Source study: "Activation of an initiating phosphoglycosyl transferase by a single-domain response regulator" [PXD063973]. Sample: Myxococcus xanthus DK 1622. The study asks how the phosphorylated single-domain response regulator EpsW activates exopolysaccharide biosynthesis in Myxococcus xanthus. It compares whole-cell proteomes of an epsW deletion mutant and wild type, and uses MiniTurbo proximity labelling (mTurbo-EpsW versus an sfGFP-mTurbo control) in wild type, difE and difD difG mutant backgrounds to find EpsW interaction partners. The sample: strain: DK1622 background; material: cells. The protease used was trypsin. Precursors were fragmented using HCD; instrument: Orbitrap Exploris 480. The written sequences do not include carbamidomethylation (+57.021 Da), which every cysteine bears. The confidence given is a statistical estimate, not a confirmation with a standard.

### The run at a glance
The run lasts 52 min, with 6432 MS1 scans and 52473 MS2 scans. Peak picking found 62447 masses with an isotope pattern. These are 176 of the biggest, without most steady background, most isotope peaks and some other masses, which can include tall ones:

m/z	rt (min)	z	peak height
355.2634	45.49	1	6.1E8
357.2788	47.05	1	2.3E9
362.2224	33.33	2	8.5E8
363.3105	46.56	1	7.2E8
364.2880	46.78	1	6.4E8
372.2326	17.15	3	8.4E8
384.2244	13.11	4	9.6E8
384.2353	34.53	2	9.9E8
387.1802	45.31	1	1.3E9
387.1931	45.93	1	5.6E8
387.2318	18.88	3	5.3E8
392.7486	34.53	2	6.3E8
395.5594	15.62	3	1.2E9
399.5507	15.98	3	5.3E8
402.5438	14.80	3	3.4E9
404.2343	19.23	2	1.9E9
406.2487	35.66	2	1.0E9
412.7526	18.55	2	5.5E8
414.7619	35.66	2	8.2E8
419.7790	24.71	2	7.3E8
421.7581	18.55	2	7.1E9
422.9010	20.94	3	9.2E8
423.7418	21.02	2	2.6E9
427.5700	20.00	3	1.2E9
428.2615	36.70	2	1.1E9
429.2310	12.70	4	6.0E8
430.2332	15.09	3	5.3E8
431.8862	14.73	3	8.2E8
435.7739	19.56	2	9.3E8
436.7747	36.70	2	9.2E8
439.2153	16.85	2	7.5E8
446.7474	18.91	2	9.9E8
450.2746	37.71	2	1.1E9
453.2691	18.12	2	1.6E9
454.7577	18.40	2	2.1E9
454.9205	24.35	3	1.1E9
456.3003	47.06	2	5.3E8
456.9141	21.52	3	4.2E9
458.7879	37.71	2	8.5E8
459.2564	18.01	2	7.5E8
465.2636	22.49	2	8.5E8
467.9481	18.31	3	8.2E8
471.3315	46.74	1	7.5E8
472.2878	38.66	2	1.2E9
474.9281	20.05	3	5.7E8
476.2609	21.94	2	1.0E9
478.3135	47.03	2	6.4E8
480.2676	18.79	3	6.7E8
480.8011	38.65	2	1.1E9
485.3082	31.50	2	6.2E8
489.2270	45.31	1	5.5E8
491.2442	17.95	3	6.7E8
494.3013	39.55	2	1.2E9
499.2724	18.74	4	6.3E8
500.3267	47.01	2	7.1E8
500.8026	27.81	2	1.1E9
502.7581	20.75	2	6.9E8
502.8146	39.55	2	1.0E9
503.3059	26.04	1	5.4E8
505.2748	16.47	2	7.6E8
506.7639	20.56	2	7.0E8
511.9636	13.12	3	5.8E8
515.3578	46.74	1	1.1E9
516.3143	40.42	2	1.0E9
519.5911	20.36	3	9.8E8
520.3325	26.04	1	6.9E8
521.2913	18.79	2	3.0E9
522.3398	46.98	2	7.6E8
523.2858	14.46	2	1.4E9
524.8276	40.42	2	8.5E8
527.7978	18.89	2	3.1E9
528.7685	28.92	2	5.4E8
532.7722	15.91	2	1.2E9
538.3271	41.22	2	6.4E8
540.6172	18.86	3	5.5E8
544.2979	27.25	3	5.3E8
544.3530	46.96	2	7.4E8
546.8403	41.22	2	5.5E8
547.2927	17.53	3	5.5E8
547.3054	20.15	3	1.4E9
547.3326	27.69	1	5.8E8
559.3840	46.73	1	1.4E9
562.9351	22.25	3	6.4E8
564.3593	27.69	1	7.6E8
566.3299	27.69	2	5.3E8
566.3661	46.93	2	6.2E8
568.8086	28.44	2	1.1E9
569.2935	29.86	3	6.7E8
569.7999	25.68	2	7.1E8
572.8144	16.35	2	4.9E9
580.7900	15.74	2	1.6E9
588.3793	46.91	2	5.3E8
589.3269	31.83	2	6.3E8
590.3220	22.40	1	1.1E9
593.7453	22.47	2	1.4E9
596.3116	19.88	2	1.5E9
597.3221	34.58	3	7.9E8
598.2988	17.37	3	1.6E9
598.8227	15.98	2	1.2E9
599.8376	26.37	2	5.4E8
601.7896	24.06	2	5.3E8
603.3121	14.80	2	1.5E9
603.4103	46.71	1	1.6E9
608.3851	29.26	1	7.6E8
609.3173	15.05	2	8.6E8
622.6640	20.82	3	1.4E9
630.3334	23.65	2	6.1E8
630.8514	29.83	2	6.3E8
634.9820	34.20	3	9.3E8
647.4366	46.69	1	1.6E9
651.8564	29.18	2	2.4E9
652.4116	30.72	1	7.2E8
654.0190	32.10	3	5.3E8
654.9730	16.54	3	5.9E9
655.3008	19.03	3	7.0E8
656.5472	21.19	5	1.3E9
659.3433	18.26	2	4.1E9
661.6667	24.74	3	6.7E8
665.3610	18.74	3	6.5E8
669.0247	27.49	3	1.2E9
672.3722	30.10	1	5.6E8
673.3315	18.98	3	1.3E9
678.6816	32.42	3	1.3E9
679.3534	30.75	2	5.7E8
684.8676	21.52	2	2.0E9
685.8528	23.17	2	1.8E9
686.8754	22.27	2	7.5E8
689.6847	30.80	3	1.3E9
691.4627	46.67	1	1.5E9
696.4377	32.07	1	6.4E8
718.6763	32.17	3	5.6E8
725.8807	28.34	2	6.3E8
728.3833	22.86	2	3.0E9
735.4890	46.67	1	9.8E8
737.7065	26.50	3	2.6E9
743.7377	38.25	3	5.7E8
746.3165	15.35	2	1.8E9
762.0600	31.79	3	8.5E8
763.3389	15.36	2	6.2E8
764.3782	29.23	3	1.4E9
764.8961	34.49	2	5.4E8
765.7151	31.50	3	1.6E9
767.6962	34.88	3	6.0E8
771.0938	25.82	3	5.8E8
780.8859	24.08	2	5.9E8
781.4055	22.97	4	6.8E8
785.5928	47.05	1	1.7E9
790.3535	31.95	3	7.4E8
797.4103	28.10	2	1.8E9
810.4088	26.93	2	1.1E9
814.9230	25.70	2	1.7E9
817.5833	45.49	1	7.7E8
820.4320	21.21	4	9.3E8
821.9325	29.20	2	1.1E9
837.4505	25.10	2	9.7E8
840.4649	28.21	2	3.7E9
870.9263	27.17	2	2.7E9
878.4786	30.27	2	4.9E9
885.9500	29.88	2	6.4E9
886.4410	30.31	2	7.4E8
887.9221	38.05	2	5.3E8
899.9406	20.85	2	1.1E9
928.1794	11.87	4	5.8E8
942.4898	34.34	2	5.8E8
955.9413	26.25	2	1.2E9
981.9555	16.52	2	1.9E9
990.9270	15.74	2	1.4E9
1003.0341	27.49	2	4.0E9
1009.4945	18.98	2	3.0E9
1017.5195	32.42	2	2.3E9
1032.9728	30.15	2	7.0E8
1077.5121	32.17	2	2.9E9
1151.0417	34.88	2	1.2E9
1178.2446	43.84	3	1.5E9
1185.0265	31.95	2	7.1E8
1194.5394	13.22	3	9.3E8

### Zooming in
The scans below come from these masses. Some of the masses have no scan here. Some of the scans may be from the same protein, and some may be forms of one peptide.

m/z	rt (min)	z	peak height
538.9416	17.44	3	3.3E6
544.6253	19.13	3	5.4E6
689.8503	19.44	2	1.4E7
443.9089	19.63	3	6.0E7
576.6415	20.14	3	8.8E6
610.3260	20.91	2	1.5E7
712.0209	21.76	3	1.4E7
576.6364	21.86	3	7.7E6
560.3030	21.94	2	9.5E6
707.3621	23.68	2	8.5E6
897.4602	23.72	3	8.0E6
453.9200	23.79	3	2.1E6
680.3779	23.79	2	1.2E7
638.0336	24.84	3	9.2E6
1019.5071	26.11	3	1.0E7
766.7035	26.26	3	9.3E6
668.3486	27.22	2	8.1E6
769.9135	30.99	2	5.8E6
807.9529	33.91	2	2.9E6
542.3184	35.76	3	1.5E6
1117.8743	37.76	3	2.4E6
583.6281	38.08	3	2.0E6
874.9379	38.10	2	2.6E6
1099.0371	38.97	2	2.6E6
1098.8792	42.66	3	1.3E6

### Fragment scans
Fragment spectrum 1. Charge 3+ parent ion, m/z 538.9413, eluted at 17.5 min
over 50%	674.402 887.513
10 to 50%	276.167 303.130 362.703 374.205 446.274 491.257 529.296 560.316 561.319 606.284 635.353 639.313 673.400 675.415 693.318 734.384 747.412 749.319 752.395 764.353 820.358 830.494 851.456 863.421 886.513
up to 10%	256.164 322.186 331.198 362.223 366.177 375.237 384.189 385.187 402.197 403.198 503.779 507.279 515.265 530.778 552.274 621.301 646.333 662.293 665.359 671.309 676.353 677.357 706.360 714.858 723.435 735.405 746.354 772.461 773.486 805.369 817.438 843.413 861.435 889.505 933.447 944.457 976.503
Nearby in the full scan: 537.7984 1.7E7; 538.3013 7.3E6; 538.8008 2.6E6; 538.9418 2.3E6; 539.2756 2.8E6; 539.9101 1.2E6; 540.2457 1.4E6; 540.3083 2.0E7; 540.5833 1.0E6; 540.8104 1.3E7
Interpretation: SVLDHSIVASDSQTR
Conf.: confident
Peak annotations: {"y2": 276.167, "int LDH": 366.177, "y4": 491.257, "b5": 552.274, "y5": 606.284, "b6-H2O": 621.301, "b6": 639.313, "y6": 693.318, "y13++": 714.858, "b7-H2O": 734.384, "b7": 752.395, "y7": 764.353, "b8": 851.456, "y8": 863.421, "y9": 976.503}

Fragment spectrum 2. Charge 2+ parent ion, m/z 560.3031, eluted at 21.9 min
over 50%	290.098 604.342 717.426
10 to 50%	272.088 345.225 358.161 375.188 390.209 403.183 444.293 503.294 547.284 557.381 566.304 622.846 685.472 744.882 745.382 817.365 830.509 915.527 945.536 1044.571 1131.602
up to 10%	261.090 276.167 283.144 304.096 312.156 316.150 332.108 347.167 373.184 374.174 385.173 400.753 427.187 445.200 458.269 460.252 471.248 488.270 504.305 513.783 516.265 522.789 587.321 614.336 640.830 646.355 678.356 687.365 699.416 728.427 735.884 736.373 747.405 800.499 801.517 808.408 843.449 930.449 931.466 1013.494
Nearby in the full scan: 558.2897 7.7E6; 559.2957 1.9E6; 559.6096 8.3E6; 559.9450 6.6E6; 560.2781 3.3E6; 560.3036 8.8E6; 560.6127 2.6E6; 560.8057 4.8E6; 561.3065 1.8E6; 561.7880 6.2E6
Interpretation: SSDLLTINTR
Conf.: confident
Peak annotations: {"b3-H2O": 272.088, "y2": 276.167, "b3": 290.098, "int SDL": 316.150, "y3-NH3": 373.184, "a4": 375.188, "b4-H2O": 385.173, "y3": 390.209, "b4": 403.183, "a5": 488.270, "y4": 503.294, "b5": 516.265, "y5-NH3": 587.321, "y5": 604.342, "y6-H2O": 699.416, "y6": 717.426, "y7": 830.509, "y8": 945.536}

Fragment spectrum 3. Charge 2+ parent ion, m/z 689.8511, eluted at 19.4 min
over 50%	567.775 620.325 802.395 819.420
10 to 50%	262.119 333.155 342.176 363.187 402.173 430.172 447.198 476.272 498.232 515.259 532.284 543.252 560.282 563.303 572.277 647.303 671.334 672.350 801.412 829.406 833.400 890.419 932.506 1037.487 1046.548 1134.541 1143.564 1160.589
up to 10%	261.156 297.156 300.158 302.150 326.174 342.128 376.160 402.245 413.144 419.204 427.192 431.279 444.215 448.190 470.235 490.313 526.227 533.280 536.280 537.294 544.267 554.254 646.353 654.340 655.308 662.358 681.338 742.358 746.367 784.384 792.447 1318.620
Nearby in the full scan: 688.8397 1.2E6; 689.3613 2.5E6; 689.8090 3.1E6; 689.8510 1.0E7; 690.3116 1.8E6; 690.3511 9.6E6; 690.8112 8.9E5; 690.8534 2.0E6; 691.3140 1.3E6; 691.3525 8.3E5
Interpretation: AFNNIQAGSLDTK
Conf.: confident
Peak annotations: {"int FN": 262.119, "y6-NH3++": 302.150, "b3": 333.155, "int NNI": 342.176, "y3": 363.187, "int FNN": 376.160, "a4": 419.204, "b4-NH3": 430.172, "b4": 447.198, "int NNIQ": 470.235, "y4": 476.272, "y10-NH3++": 515.259, "a5": 532.284, "b5-NH3": 543.252, "b5": 560.282, "y5": 563.303, "y6": 620.325, "parent-NH3++": 681.338, "b7-NH3": 742.358, "y8-H2O": 801.412, "y8-NH3": 802.395, "y8": 819.420, "y9": 932.506, "y10": 1046.548, "y11-NH3": 1143.564, "y11": 1160.589}
Further peaks fit a co-eluting peptide: DEPFGSVDGDVNK (2+), giving y2 261.156, b3 342.128, y6 647.303, y7 746.367, y8 833.400, y9 890.419, y10 1037.487, y11 1134.541

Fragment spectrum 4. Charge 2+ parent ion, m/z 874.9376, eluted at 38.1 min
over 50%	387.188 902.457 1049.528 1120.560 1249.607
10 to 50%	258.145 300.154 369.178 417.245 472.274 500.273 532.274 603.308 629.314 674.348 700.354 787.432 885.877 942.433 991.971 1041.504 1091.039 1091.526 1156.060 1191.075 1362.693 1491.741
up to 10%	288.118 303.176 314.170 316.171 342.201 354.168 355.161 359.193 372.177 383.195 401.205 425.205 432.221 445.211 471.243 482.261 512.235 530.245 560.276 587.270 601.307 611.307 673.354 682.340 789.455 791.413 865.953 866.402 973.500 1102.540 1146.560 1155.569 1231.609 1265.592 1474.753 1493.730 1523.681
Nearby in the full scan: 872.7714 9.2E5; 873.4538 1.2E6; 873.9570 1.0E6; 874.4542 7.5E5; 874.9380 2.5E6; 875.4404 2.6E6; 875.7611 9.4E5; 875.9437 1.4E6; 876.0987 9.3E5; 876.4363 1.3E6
Interpretation: SAVELEAFDLAADLER
Conf.: confident
Peak annotations: {"b3": 258.145, "int AVE": 300.154, "int LEA": 314.170, "int VEL": 342.201, "int ELE-H2O": 354.168, "a4": 359.193, "b4-H2O": 369.178, "int ELE": 372.177, "b4": 387.188, "y3": 417.245, "int VELE": 471.243, "a5": 472.274, "b5-H2O": 482.261, "b5": 500.273, "y4": 532.274, "y5": 603.308, "b6-H2O": 611.307, "b6": 629.314, "y6": 674.348, "b7-H2O": 682.340, "b7": 700.354, "y7": 787.432, "y8": 902.457, "y9": 1049.528, "y10": 1120.560, "b11": 1146.560, "y11-H2O": 1231.609, "y11": 1249.607, "y12": 1362.693, "y13": 1491.741}

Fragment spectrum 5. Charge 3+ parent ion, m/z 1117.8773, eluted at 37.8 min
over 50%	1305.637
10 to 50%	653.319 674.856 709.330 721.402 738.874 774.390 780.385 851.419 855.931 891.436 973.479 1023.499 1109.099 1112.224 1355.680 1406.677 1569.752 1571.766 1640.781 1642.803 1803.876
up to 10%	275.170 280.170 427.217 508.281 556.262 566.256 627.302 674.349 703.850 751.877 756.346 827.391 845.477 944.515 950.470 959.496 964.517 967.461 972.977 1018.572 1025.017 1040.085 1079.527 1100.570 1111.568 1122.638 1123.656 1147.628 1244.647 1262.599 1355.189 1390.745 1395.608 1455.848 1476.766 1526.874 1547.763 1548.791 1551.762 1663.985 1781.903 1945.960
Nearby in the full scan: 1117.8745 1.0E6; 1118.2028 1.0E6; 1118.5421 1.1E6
Interpretation: GRPEAPIPSIEEAEAYAYTPEDLATLEFDR selected as M+1
Conf.: confident
Peak annotations: {"int PSIE": 427.217, "int PEAPI": 508.281, "int PSIEE": 556.262, "y4": 566.256, "int PSIEEA": 627.302, "y11++": 653.319, "b13++": 674.349, "b13++ M+1": 674.856, "y12++": 703.850, "b7": 721.402, "b14++": 738.874, "b15++": 774.390, "y6": 780.385, "y7": 851.419, "b16++": 855.931, "b17++": 891.436, "y8": 964.517, "b18++": 972.977, "b18++ M+1": 973.479, "b10": 1018.572, "b19++": 1023.499, "y9": 1079.527, "b11": 1147.628, "y11": 1305.637, "y12": 1406.677, "b15": 1547.763, "y13-H2O": 1551.762, "y13": 1569.752, "y14": 1640.781, "b17": 1781.903, "y15": 1803.876}

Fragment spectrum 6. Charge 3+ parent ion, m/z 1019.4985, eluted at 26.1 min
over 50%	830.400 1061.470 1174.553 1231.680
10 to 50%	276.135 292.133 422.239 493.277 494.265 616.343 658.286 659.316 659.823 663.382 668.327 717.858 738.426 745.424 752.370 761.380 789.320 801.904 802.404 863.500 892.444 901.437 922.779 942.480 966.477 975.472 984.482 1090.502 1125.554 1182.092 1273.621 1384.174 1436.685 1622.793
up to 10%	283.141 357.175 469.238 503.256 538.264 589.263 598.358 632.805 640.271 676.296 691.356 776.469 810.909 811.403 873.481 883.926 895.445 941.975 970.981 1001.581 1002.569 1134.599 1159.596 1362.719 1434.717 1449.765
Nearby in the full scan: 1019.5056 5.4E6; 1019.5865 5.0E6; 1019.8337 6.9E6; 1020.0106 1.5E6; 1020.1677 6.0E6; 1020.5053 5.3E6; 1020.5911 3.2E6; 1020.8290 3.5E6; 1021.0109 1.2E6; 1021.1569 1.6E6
Interpretation: FQPSHVQAAPNSAVSVYVICAPTEQEAR
Conf.: confident
Peak annotations: {"b2": 276.135, "int APN": 283.141, "int PNSAV": 469.238, "y4": 503.256, "b12++": 632.805, "b13-H2O++": 659.316, "b13-H2O++ M+1": 659.823, "b13++": 668.327, "b14++": 717.858, "b15-H2O++": 752.370, "b15++": 761.380, "b16-H2O++": 801.904, "b16-NH3++": 802.404, "b16++": 810.909, "b16++ M+1": 811.403, "y7": 830.400, "b17-NH3++": 883.926, "b17++": 892.444, "b8": 895.445, "y8": 901.437, "b18++": 941.975, "b18++ M+1": 942.480, "b9": 966.477, "y9": 1061.470, "y10": 1174.553, "y11": 1273.621, "b14": 1434.717, "y12": 1436.685, "y14": 1622.793}
Further peaks fit a co-eluting peptide: EVQMTSMPPEAVPPGVAAAR (2+), giving b3 357.175, b5 589.263, b6 676.296, y8 738.426, y13 1231.680, y14 1362.719

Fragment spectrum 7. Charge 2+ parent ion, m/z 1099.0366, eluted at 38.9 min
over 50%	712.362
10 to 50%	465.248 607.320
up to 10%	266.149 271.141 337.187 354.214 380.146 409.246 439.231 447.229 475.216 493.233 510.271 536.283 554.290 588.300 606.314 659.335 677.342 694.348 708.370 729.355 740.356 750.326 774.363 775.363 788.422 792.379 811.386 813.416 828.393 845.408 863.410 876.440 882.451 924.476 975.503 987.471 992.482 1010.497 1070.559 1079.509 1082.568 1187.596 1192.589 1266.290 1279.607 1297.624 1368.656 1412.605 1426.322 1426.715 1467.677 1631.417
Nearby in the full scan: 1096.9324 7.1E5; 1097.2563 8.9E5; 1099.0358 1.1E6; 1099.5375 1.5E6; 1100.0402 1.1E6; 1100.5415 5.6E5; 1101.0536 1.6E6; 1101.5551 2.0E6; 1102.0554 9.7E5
Interpretation: SYELLADAFSLSSTPPAAQAAS
Conf.: confident
Peak annotations: {"int PPA": 266.149, "int AAQ": 271.141, "int PPAA": 337.187, "b3": 380.146, "int PAAQA": 439.231, "int PPAAQ": 465.248, "b4-H2O": 475.216, "b4": 493.233, "int PAAQAA": 510.271, "int PPAAQA": 536.283, "b5-H2O": 588.300, "b5": 606.314, "b6-H2O": 659.335, "b6": 677.342, "y8-H2O": 694.348, "y8": 712.362, "b7-H2O": 774.363, "b7": 792.379, "y9": 813.416, "b8-H2O": 845.408, "b8": 863.410, "y11": 987.471, "b9-H2O": 992.482, "b9": 1010.497, "b10-H2O": 1079.509, "y12-H2O": 1082.568, "y13": 1187.596, "b11-H2O": 1192.589, "b12-H2O": 1279.607, "b12": 1297.624, "b14-H2O": 1467.677}

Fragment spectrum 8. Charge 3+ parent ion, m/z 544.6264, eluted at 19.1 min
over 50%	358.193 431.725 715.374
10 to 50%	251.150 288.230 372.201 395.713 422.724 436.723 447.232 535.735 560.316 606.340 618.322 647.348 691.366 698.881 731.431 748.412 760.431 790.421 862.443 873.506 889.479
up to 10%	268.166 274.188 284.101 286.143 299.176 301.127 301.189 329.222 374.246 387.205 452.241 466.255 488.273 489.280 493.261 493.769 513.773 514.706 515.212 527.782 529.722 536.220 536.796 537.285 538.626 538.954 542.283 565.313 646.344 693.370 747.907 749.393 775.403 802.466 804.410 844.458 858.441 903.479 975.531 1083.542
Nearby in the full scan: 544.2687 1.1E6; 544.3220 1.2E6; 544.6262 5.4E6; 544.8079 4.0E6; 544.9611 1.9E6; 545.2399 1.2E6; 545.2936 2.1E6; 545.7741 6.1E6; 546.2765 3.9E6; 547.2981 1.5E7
Interpretation: HLNALGHEISLANSR
Conf.: confident
Peak annotations: {"b2": 251.150, "b7++": 372.201, "b8++": 436.723, "y4": 447.232, "b9++": 493.261, "y9++": 513.773, "b10-H2O++": 527.782, "parent-H2O+++": 538.626, "parent-NH3+++": 538.954, "y10++": 542.283, "y5": 560.316, "b6": 606.340, "y6": 647.348, "y13++": 691.366, "y14++": 747.907, "y14++ M+1": 748.412, "y7": 760.431, "y8": 889.479, "y10": 1083.542}

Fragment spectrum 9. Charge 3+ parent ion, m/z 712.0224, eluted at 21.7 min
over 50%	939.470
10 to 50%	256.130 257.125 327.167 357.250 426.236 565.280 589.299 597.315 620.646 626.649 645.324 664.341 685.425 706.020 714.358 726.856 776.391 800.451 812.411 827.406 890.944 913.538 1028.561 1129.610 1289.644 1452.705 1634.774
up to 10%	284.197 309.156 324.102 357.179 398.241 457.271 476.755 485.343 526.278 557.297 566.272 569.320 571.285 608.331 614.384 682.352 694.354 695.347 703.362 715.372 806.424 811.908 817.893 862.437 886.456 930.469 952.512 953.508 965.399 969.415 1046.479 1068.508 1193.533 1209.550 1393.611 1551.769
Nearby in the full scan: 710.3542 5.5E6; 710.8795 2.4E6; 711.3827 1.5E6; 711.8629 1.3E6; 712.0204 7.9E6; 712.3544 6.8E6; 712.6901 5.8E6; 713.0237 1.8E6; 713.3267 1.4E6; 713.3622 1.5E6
Interpretation: QQPGTAVYCTDLDAEKLPK
Conf.: confident
Peak annotations: {"int PGT": 256.130, "b2": 257.125, "int YC": 324.102, "int PGTA": 327.167, "y3": 357.250, "int PGTAV": 426.236, "y8++": 457.271, "y4": 485.343, "int PGTAVY": 589.299, "y5": 614.384, "y17+++": 626.649, "y11++": 645.324, "b7-H2O": 664.341, "b7": 682.352, "y6": 685.425, "parent-H2O+++": 706.020, "y12++": 726.856, "y13++": 776.391, "y7": 800.451, "y14++": 811.908, "y14++ M+1": 812.411, "b8-H2O": 827.406, "y15++": 862.437, "y16++": 890.944, "y8": 913.538, "y17-H2O++": 930.469, "y17++": 939.470, "y9": 1028.561, "y10": 1129.610, "y11": 1289.644, "y12": 1452.705, "y13": 1551.769}

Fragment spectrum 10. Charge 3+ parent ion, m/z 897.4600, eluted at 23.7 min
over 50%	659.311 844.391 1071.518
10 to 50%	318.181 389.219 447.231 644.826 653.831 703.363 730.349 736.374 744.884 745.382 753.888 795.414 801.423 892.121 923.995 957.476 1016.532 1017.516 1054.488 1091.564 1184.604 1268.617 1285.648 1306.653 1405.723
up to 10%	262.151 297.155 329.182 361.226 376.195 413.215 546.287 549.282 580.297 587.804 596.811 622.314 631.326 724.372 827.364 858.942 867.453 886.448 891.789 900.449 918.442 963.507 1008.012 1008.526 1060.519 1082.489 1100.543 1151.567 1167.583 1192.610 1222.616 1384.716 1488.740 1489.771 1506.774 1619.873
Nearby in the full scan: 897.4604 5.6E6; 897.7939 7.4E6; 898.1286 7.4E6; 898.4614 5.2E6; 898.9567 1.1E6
Interpretation: FVAAPTHAPAQTNVTINLNAPDANSR
Conf.: confident
Peak annotations: {"y2": 262.151, "int PAQ": 297.155, "b3": 318.181, "int TIN": 329.182, "a4": 361.226, "y3": 376.195, "b4": 389.219, "int NLNA": 413.215, "y4": 447.231, "b11++": 546.287, "b12-H2O++": 587.804, "b12++": 596.811, "b13-H2O++": 644.826, "b13++": 653.831, "y6": 659.311, "b14++": 703.363, "b7": 724.372, "y7": 730.349, "b15-H2O++": 744.884, "b15-NH3++": 745.382, "b15++": 753.888, "b8": 795.414, "b16-H2O++": 801.423, "y8-NH3": 827.364, "y8": 844.391, "b17-NH3++": 858.942, "b17++": 867.453, "parent-NH3+++": 891.789, "parent-NH3+++ M+1": 892.121, "b18++": 923.995, "y9": 957.476, "b10": 963.507, "b20-NH3++": 1008.012, "b20++": 1016.532, "y10-NH3": 1054.488, "y10": 1071.518, "b11": 1091.564, "y11-NH3": 1167.583, "y11": 1184.604, "b12": 1192.610, "y24++": 1222.616, "y12-NH3": 1268.617, "y12": 1285.648, "b13": 1306.653, "y13": 1384.716, "b14": 1405.723, "b15": 1506.774}

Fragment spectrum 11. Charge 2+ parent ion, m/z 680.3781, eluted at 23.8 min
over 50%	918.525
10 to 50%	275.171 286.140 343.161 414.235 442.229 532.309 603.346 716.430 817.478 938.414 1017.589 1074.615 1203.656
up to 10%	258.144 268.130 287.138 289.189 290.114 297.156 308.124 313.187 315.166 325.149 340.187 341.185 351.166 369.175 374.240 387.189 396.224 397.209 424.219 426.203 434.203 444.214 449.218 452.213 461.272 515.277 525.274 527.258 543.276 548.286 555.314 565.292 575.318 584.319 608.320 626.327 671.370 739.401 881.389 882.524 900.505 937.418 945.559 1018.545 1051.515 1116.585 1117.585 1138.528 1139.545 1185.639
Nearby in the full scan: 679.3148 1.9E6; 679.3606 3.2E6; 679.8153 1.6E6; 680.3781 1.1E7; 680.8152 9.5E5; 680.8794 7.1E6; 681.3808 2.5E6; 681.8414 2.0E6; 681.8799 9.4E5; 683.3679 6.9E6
Interpretation: GVEGVTTIAASVGAK
Conf.: confident
Peak annotations: {"a3": 258.144, "b3-H2O": 268.130, "y3": 275.171, "b3": 286.140, "a4": 315.166, "b4-H2O": 325.149, "b4": 343.161, "y4": 374.240, "int EGVT": 387.189, "a5": 414.235, "b5-H2O": 424.219, "b5": 442.229, "y5": 461.272, "y6": 532.309, "b6": 543.276, "y7": 603.346, "parent-H2O++": 671.370, "y8": 716.430, "b8-H2O": 739.401, "y9": 817.478, "y10": 918.525, "y11": 1017.589, "y12": 1074.615, "y13-H2O": 1185.639, "y13": 1203.656}

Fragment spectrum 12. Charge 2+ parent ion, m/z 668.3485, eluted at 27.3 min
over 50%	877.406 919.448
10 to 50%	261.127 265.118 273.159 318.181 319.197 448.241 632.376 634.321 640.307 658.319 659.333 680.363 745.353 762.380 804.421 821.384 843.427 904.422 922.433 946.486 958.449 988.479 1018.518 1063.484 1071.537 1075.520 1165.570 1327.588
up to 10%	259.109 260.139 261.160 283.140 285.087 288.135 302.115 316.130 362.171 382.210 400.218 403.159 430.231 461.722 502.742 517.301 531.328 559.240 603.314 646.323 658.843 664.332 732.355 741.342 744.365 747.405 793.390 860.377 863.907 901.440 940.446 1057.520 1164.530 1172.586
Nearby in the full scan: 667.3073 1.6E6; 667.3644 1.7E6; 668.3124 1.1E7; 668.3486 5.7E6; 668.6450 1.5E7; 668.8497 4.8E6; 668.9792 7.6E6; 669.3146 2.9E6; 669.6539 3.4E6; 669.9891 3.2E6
Interpretation: GLFVDGDTSGLVR
Conf.: confident
Peak annotations: {"b3": 318.181, "int FVD": 362.171, "y5": 531.328, "y6": 632.376, "parent-H2O++": 659.333, "y7": 747.405, "y8": 804.421, "y9-H2O": 901.440, "y9": 919.448, "y10": 1018.518, "y11": 1165.570}
Further peaks fit a co-eluting peptide: EFGDKVYTWDQWEATK (3+), giving y3 319.197, y4 448.241, y5 634.321, y6 762.380, y7 877.406, b8 940.446, y8 1063.484, y9 1164.530, y10 1327.588

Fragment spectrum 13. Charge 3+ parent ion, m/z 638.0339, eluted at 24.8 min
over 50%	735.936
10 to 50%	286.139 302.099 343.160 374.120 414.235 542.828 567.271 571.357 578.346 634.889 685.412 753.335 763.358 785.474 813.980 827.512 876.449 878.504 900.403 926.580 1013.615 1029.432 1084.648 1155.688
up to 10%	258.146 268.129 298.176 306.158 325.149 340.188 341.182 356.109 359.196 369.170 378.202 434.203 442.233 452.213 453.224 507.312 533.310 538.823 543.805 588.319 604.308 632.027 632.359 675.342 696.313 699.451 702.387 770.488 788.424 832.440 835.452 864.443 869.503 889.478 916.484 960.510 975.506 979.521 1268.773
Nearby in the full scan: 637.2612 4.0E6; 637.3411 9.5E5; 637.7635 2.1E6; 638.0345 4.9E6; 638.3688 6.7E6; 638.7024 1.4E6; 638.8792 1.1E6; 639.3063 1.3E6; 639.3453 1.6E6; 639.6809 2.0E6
Against scan 11, this peptide measures about 552.34 Da heavier. Shared peaks include scan 11's b3, b4 and b5. Shifted by that mass: that scan's y3 to 827.512 (y8 here), y4 to 926.580 (y9 here), y5 to 1013.615 (y10 here), y6 to 1084.648 (y11 here), y7 to 1155.688 (y12 here).
Interpretation: GVEGVTTIAASVGAKPVTVR
Conf.: confident
Peak annotations: {"a3": 258.146, "b3-H2O": 268.129, "b3": 286.139, "int PVT": 298.176, "b4-H2O": 325.149, "b4": 343.160, "int GVTT": 359.196, "a5": 414.235, "b5": 442.233, "y10++": 507.312, "y11++": 542.828, "y5": 571.357, "y12++": 578.346, "parent-H2O+++": 632.027, "parent-NH3+++": 632.359, "y13++": 634.889, "y14++": 685.412, "y6": 699.451, "y15++": 735.936, "y7": 770.488, "y16++": 785.474, "y17++": 813.980, "y8": 827.512, "y18++": 878.504, "y9": 926.580, "y10": 1013.615, "y11": 1084.648, "y12": 1155.688, "y13": 1268.773}
Further peaks fit a co-eluting peptide: DEEFGENFMR (2+), giving y2 306.158, b3 374.120, y4 567.271, y5 696.313, y6 753.335, y7 900.403

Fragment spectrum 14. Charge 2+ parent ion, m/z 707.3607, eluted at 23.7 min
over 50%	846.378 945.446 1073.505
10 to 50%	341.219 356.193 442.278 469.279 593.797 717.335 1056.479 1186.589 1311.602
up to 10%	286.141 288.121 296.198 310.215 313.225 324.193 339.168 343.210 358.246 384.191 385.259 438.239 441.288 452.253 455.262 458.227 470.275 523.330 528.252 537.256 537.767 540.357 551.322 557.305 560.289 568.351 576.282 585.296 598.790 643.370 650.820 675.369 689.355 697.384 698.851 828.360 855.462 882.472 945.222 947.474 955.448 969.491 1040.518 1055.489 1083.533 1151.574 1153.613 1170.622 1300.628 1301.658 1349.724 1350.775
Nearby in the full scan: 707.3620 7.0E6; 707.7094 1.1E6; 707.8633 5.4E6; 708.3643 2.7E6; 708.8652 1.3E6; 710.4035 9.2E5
Interpretation: INIQVECDGPLR
Conf.: confident
Peak annotations: {"a3": 313.225, "b3-NH3": 324.193, "b3": 341.219, "int NIQ": 356.193, "y3": 385.259, "y4": 442.278, "b4-NH3": 452.253, "int NIQV": 455.262, "b4": 469.279, "y9-H2O++": 528.252, "y9++": 537.256, "b5-NH3": 551.322, "y5": 557.305, "b5": 568.351, "y10++": 593.797, "y11++": 650.820, "b6": 697.384, "parent-NH3++": 698.851, "y6": 717.335, "y7-H2O": 828.360, "y7": 846.378, "y8": 945.446, "y9-H2O": 1055.489, "y9-NH3": 1056.479, "y9": 1073.505, "y10": 1186.589, "y11": 1300.628}

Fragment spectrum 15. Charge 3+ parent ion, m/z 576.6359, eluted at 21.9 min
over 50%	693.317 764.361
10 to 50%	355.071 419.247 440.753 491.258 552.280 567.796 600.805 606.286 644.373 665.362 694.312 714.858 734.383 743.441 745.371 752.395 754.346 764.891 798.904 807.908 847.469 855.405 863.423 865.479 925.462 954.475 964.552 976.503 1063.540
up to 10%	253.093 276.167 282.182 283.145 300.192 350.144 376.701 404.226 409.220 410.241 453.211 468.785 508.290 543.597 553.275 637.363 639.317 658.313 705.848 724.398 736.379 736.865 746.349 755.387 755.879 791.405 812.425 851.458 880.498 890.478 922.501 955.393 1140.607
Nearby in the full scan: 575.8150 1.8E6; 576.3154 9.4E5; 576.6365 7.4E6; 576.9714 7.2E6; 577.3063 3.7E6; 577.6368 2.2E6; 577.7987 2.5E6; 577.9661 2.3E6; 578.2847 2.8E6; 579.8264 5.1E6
Relative to scan 1, the neutral mass is about 113.08 Da heavier. Shared peaks include that scan's y2, y4, y5, y6, y7, y8, y9 and y13++. Shifted by that mass: scan 1's b5 to 665.362 (b6 here), b6 to 752.395 (b7 here), b7 to 865.479 (b8 here), b8 to 964.552 (b9 here).
Interpretation: LSVLDHSIVASDSQTR
Conf.: confident
Peak annotations: {"int DH": 253.093, "y2": 276.167, "b3-H2O": 282.182, "b3": 300.192, "b7++": 376.701, "y3": 404.226, "int LDHS": 453.211, "y4": 491.258, "y11++": 600.805, "y5": 606.286, "y12++": 658.313, "b6": 665.362, "y6": 693.317, "y13-H2O++": 705.848, "y13++": 714.858, "a7": 724.398, "b7-H2O": 734.383, "y7-H2O": 746.349, "b7": 752.395, "y14-H2O++": 755.387, "y14-NH3++": 755.879, "y7": 764.361, "y15-H2O++": 798.904, "y15++": 807.908, "b8-H2O": 847.469, "y8": 863.423, "b8": 865.479, "b9": 964.552, "y9": 976.503, "y10": 1063.540}

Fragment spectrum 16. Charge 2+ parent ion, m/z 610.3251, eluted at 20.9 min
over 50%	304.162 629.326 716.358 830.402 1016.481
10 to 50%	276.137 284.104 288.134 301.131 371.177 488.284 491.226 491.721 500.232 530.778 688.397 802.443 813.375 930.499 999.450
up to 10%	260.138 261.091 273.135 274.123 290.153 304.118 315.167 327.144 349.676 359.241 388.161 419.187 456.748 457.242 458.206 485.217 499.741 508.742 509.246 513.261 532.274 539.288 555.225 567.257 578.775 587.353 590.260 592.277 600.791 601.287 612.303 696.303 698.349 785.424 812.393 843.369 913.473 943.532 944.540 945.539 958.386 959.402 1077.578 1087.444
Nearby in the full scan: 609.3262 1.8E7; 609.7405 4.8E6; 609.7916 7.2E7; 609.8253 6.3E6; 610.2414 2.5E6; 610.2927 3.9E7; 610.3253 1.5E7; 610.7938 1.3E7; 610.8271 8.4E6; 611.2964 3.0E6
Interpretation: AAFQNTVELAR
Conf.: confident
Peak annotations: {"b3": 290.153, "y3": 359.241, "y8-H2O++": 456.748, "y8-NH3++": 457.242, "y4": 488.284, "y9-NH3++": 530.778, "y9++": 539.288, "y5": 587.353, "y6": 688.397, "y7-NH3": 785.424, "y7": 802.443, "y8-NH3": 913.473, "y8": 930.499, "y9": 1077.578}
Further peaks fit a co-eluting peptide: TTWNSPLDER (2+), giving y2 304.162, y3 419.187, y4 532.274, b5 590.260, y5 629.326, y6 716.358, y7 830.402, y8 1016.481

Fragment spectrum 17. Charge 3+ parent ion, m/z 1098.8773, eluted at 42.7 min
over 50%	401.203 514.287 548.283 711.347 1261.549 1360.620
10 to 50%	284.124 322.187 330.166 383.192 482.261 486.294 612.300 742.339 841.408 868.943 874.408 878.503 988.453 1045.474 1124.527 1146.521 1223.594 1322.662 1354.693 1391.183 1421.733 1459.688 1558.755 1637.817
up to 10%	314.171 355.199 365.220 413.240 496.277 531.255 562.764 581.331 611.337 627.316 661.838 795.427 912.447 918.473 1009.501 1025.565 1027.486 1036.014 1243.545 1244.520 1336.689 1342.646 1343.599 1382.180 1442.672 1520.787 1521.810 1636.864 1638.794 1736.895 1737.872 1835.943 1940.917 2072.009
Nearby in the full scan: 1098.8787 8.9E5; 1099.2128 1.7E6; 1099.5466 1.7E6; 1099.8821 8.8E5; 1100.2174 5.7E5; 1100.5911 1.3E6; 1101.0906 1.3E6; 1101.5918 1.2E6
Interpretation: AITDLPPGLFDDVPADVVVVDTGNYYPEFR
Conf.: confident
Peak annotations: {"int PAD": 284.124, "int DVV": 314.171, "y2": 322.187, "int ITD": 330.166, "int LPPG": 365.220, "b4-H2O": 383.192, "b4": 401.203, "int DVVV": 413.240, "int PADVV": 482.261, "a5": 486.294, "b5-H2O": 496.277, "b5": 514.287, "y4-NH3": 531.255, "y4": 548.283, "int PADVVV": 581.331, "b6": 611.337, "int PPGLFD": 627.316, "y5": 711.347, "y6": 874.408, "b9": 878.503, "y7": 988.453, "b10": 1025.565, "y8": 1045.474, "y9": 1146.521, "y10-H2O": 1243.545, "y10-NH3": 1244.520, "y10": 1261.549, "b13-H2O": 1336.689, "y24++": 1342.646, "y11-NH3": 1343.599, "b13": 1354.693, "y11": 1360.620, "y25-H2O++": 1382.180, "y25++": 1391.183, "y12-NH3": 1442.672, "y12": 1459.688, "y13": 1558.755, "b16": 1637.817, "b18": 1835.943}

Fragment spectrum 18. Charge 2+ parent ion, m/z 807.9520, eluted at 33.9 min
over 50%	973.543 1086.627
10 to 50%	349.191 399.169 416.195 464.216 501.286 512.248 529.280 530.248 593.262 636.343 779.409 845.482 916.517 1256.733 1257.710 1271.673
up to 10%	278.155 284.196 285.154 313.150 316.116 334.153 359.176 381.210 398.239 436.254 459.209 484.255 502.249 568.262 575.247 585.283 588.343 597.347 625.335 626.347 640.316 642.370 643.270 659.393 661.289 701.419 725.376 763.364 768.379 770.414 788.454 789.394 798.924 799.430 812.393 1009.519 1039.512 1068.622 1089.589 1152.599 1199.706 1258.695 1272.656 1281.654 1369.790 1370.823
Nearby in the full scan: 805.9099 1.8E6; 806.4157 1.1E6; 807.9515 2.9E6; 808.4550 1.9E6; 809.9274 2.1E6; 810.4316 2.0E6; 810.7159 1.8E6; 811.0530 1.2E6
Interpretation: MNIGIIGAGSIGATLAR
Conf.: confident
Peak annotations: {"int IGI": 284.196, "int NIG": 285.154, "b3": 359.176, "int NIGI": 398.239, "b4-NH3": 399.169, "b4": 416.195, "a5": 501.286, "b5-NH3": 512.248, "b5": 529.280, "y6": 588.343, "b6-NH3": 625.335, "b6": 642.370, "y7": 701.419, "b8": 770.414, "y8": 788.454, "parent-NH3++": 799.430, "y9": 845.482, "y10": 916.517, "y11": 973.543, "y12-H2O": 1068.622, "y12": 1086.627, "y13": 1199.706, "y14": 1256.733, "y15": 1369.790}

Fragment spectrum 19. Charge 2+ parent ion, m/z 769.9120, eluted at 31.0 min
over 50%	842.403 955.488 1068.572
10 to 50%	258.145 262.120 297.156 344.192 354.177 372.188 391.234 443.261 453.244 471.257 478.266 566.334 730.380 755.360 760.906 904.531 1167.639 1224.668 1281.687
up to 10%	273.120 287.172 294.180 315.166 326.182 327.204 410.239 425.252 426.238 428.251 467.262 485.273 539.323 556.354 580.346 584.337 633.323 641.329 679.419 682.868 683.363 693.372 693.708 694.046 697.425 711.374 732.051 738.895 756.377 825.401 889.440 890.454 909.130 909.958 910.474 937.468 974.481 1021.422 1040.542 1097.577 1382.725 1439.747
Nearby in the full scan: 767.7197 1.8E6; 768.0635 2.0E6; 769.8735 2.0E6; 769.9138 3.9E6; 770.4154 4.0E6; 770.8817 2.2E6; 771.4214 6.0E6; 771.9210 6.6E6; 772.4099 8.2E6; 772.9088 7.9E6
Interpretation: VGTGGVLLSNYSPFK
Conf.: confident
Peak annotations: {"b3": 258.145, "int GTGG": 273.120, "a4": 287.172, "y2": 294.180, "b4-H2O": 297.156, "b4": 315.166, "int GGVL": 327.204, "a5": 344.192, "b5-H2O": 354.177, "b5": 372.188, "y3": 391.234, "int LLSN": 428.251, "a6": 443.261, "b6-H2O": 453.244, "b6": 471.257, "y4": 478.266, "b7-H2O": 566.334, "b7": 584.337, "y5": 641.329, "b8-H2O": 679.419, "y13-H2O++": 682.868, "b8": 697.425, "y14-H2O++": 711.374, "parent-H2O++": 760.906, "y7": 842.403, "y8-H2O": 937.468, "y8": 955.488, "y9": 1068.572, "y10": 1167.639, "y11": 1224.668, "y12": 1281.687, "y13": 1382.725, "y14": 1439.747}

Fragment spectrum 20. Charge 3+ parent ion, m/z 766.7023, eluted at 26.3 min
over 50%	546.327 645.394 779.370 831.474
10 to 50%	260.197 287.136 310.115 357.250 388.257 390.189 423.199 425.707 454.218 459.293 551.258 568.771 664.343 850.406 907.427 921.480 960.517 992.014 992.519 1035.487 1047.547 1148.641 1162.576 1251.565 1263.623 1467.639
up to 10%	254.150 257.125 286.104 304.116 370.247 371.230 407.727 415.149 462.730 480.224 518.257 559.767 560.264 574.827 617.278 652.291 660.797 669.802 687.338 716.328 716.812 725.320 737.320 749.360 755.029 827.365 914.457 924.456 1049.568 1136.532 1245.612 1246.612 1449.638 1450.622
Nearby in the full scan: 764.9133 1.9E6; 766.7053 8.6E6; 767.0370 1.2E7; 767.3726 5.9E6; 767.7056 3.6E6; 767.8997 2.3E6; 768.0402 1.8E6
Interpretation: DGHIGAIDAGQTDSEWVSAQLK
Conf.: confident
Peak annotations: {"int AGQ": 257.125, "y2": 260.197, "int TDS-H2O": 286.104, "int GQT": 287.136, "int TDS": 304.116, "b3": 310.115, "y3-H2O": 370.247, "y3-NH3": 371.230, "y3": 388.257, "b8++": 390.189, "y7-NH3++": 407.727, "b4": 423.199, "b9++": 425.707, "b10++": 454.218, "y4": 459.293, "b5": 480.224, "y5": 546.327, "b6": 551.258, "b12-H2O++": 559.767, "b12-NH3++": 560.264, "b12++": 568.771, "b13-H2O++": 617.278, "y6": 645.394, "b14-H2O++": 660.797, "b7": 664.343, "b14++": 669.802, "y12-H2O++": 687.338, "b15-H2O++": 725.320, "b8": 779.370, "b16++": 827.365, "y7": 831.474, "b9": 850.406, "b10": 907.427, "y8": 960.517, "b11": 1035.487, "y9": 1047.547, "b12": 1136.532, "y10": 1162.576, "y11-H2O": 1245.612, "y11-H2O M+1": 1246.612, "b13": 1251.565, "y11": 1263.623, "b15-H2O": 1449.638, "b15-NH3": 1450.622, "b15": 1467.639}

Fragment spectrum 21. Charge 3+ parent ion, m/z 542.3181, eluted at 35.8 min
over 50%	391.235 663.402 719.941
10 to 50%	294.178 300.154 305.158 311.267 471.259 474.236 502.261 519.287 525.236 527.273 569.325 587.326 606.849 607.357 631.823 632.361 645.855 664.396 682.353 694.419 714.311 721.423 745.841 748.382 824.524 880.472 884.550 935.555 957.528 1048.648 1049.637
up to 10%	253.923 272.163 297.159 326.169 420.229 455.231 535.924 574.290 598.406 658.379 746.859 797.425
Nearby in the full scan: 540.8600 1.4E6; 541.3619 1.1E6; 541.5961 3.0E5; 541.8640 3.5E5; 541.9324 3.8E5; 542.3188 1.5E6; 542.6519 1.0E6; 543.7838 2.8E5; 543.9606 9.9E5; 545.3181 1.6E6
Interpretation: DALLRVPDLIQPFK
Conf.: confident
Peak annotations: {"a3": 272.163, "y2": 294.178, "b3": 300.154, "int PDL": 326.169, "y3": 391.235, "y4-NH3": 502.261, "y4": 519.287, "b5": 569.325, "y10++": 606.849, "y5": 632.361, "y11++": 663.402, "y12++": 719.941, "b8": 880.472, "y8": 957.528}

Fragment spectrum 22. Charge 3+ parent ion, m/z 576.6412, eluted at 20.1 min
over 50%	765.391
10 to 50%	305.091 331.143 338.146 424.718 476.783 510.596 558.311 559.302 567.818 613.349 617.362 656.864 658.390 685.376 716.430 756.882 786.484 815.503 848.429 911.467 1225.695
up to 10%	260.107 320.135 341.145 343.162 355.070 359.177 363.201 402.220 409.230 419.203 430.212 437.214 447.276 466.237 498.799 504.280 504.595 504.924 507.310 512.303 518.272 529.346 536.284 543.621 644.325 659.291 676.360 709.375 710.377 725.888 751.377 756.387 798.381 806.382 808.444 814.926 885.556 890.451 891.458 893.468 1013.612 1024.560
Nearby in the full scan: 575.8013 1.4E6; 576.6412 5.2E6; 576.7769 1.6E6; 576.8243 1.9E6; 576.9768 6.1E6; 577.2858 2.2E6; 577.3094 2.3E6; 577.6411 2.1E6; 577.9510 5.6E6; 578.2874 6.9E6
Interpretation: VVCGSPDQVKEQLLR
Conf.: confident
Peak annotations: {"int VC": 260.107, "int CGS": 305.091, "int PDQ": 341.145, "int DQV": 343.162, "b3": 359.177, "y8-NH3++": 498.799, "y8++": 507.310, "y13+++": 510.596, "y4": 529.346, "y14+++": 543.621, "y10++": 613.349, "y11++": 656.864, "y5": 658.390, "y12++": 685.376, "y13-H2O++": 756.387, "y13-NH3++": 756.882, "y13++": 765.391, "y6": 786.484, "y14++": 814.926, "y7": 885.556, "y8": 1013.612, "y10": 1225.695}

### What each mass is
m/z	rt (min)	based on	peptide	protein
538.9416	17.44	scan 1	SVLDHSIVASDSQTR	Luciferase-like monooxygenase (Q1D6A4)
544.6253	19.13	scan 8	HLNALGHEISLANSR	NADP oxidoreductase, coenzyme F420-dependent (Q1DAC0)
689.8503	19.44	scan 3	AFNNIQAGSLDTK	NADP oxidoreductase, coenzyme F420-dependent (Q1DAC0)
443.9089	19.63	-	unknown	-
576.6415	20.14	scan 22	VVCGSPDQVKEQLLR	Luciferase-like monooxygenase (Q1D6A4)
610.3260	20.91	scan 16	AAFQNTVELAR	Luciferase-like monooxygenase (Q1D6A4)
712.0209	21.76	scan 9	QQPGTAVYCTDLDAEKLPK	NADP oxidoreductase, coenzyme F420-dependent (Q1DAC0)
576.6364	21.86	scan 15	LSVLDHSIVASDSQTR	Luciferase-like monooxygenase (Q1D6A4)
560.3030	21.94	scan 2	SSDLLTINTR	Luciferase-like monooxygenase (Q1D6A4)
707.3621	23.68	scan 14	INIQVECDGPLR	Hsp33 family protein (Q1DDE0)
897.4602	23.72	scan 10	FVAAPTHAPAQTNVTINLNAPDANSR	Lipoprotein (Q1D1U3)
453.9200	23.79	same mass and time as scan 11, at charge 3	GVEGVTTIAASVGAK	NADP oxidoreductase, coenzyme F420-dependent (Q1DAC0)
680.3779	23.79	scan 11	GVEGVTTIAASVGAK	NADP oxidoreductase, coenzyme F420-dependent (Q1DAC0)
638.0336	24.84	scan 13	GVEGVTTIAASVGAKPVTVR	NADP oxidoreductase, coenzyme F420-dependent (Q1DAC0)
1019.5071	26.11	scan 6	FQPSHVQAAPNSAVSVYVICAPTEQEAR	Luciferase-like monooxygenase (Q1D6A4)
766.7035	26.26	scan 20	DGHIGAIDAGQTDSEWVSAQLK	NADP oxidoreductase, coenzyme F420-dependent (Q1DAC0)
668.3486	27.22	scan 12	GLFVDGDTSGLVR	Hsp33 family protein (Q1DDE0)
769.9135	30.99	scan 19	VGTGGVLLSNYSPFK	Luciferase-like monooxygenase (Q1D6A4)
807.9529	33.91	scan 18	MNIGIIGAGSIGATLAR	NADP oxidoreductase, coenzyme F420-dependent (Q1DAC0)
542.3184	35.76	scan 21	DALLRVPDLIQPFK	Lipoprotein (Q1D1U3)
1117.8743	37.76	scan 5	GRPEAPIPSIEEAEAYAYTPEDLATLEFDR selected as M+1	Luciferase-like monooxygenase (Q1D6A4)
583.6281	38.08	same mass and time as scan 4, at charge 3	SAVELEAFDLAADLER	Hsp33 family protein (Q1DDE0)
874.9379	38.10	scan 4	SAVELEAFDLAADLER	Hsp33 family protein (Q1DDE0)
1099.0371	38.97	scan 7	SYELLADAFSLSSTPPAAQAAS	Luciferase-like monooxygenase (Q1D6A4)
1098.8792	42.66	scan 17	AITDLPPGLFDDVPADVVVVDTGNYYPEFR	NADP oxidoreductase, coenzyme F420-dependent (Q1DAC0)

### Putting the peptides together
- Scans 1, 2, 5, 6, 7, 15, 16, 19 and 22: 9 peptides of Luciferase-like monooxygenase (MXAN_3632, Q1D6A4). These scans cover residues 3-29, 71-85, 208-235, 240-249, 251-280, 283-297 and 322-343 of its 343 residues.
- Scans 3, 8, 9, 11, 13, 17, 18 and 20: 8 peptides of NADP oxidoreductase, coenzyme F420-dependent (MXAN_2180, Q1DAC0). These scans cover residues 1-52, 69-120, 126-138 and 186-204 of its 231 residues.
- Scans 4, 12 and 14: 3 peptides of Hsp33 family protein (MXAN_1073, Q1DDE0). These scans cover residues 63-87 and 130-145 of its 294 residues.
- Scans 10 and 21: 2 peptides of Lipoprotein (MXAN_5228, Q1D1U3). These scans cover residues 151-176 and 247-260 of its 275 residues.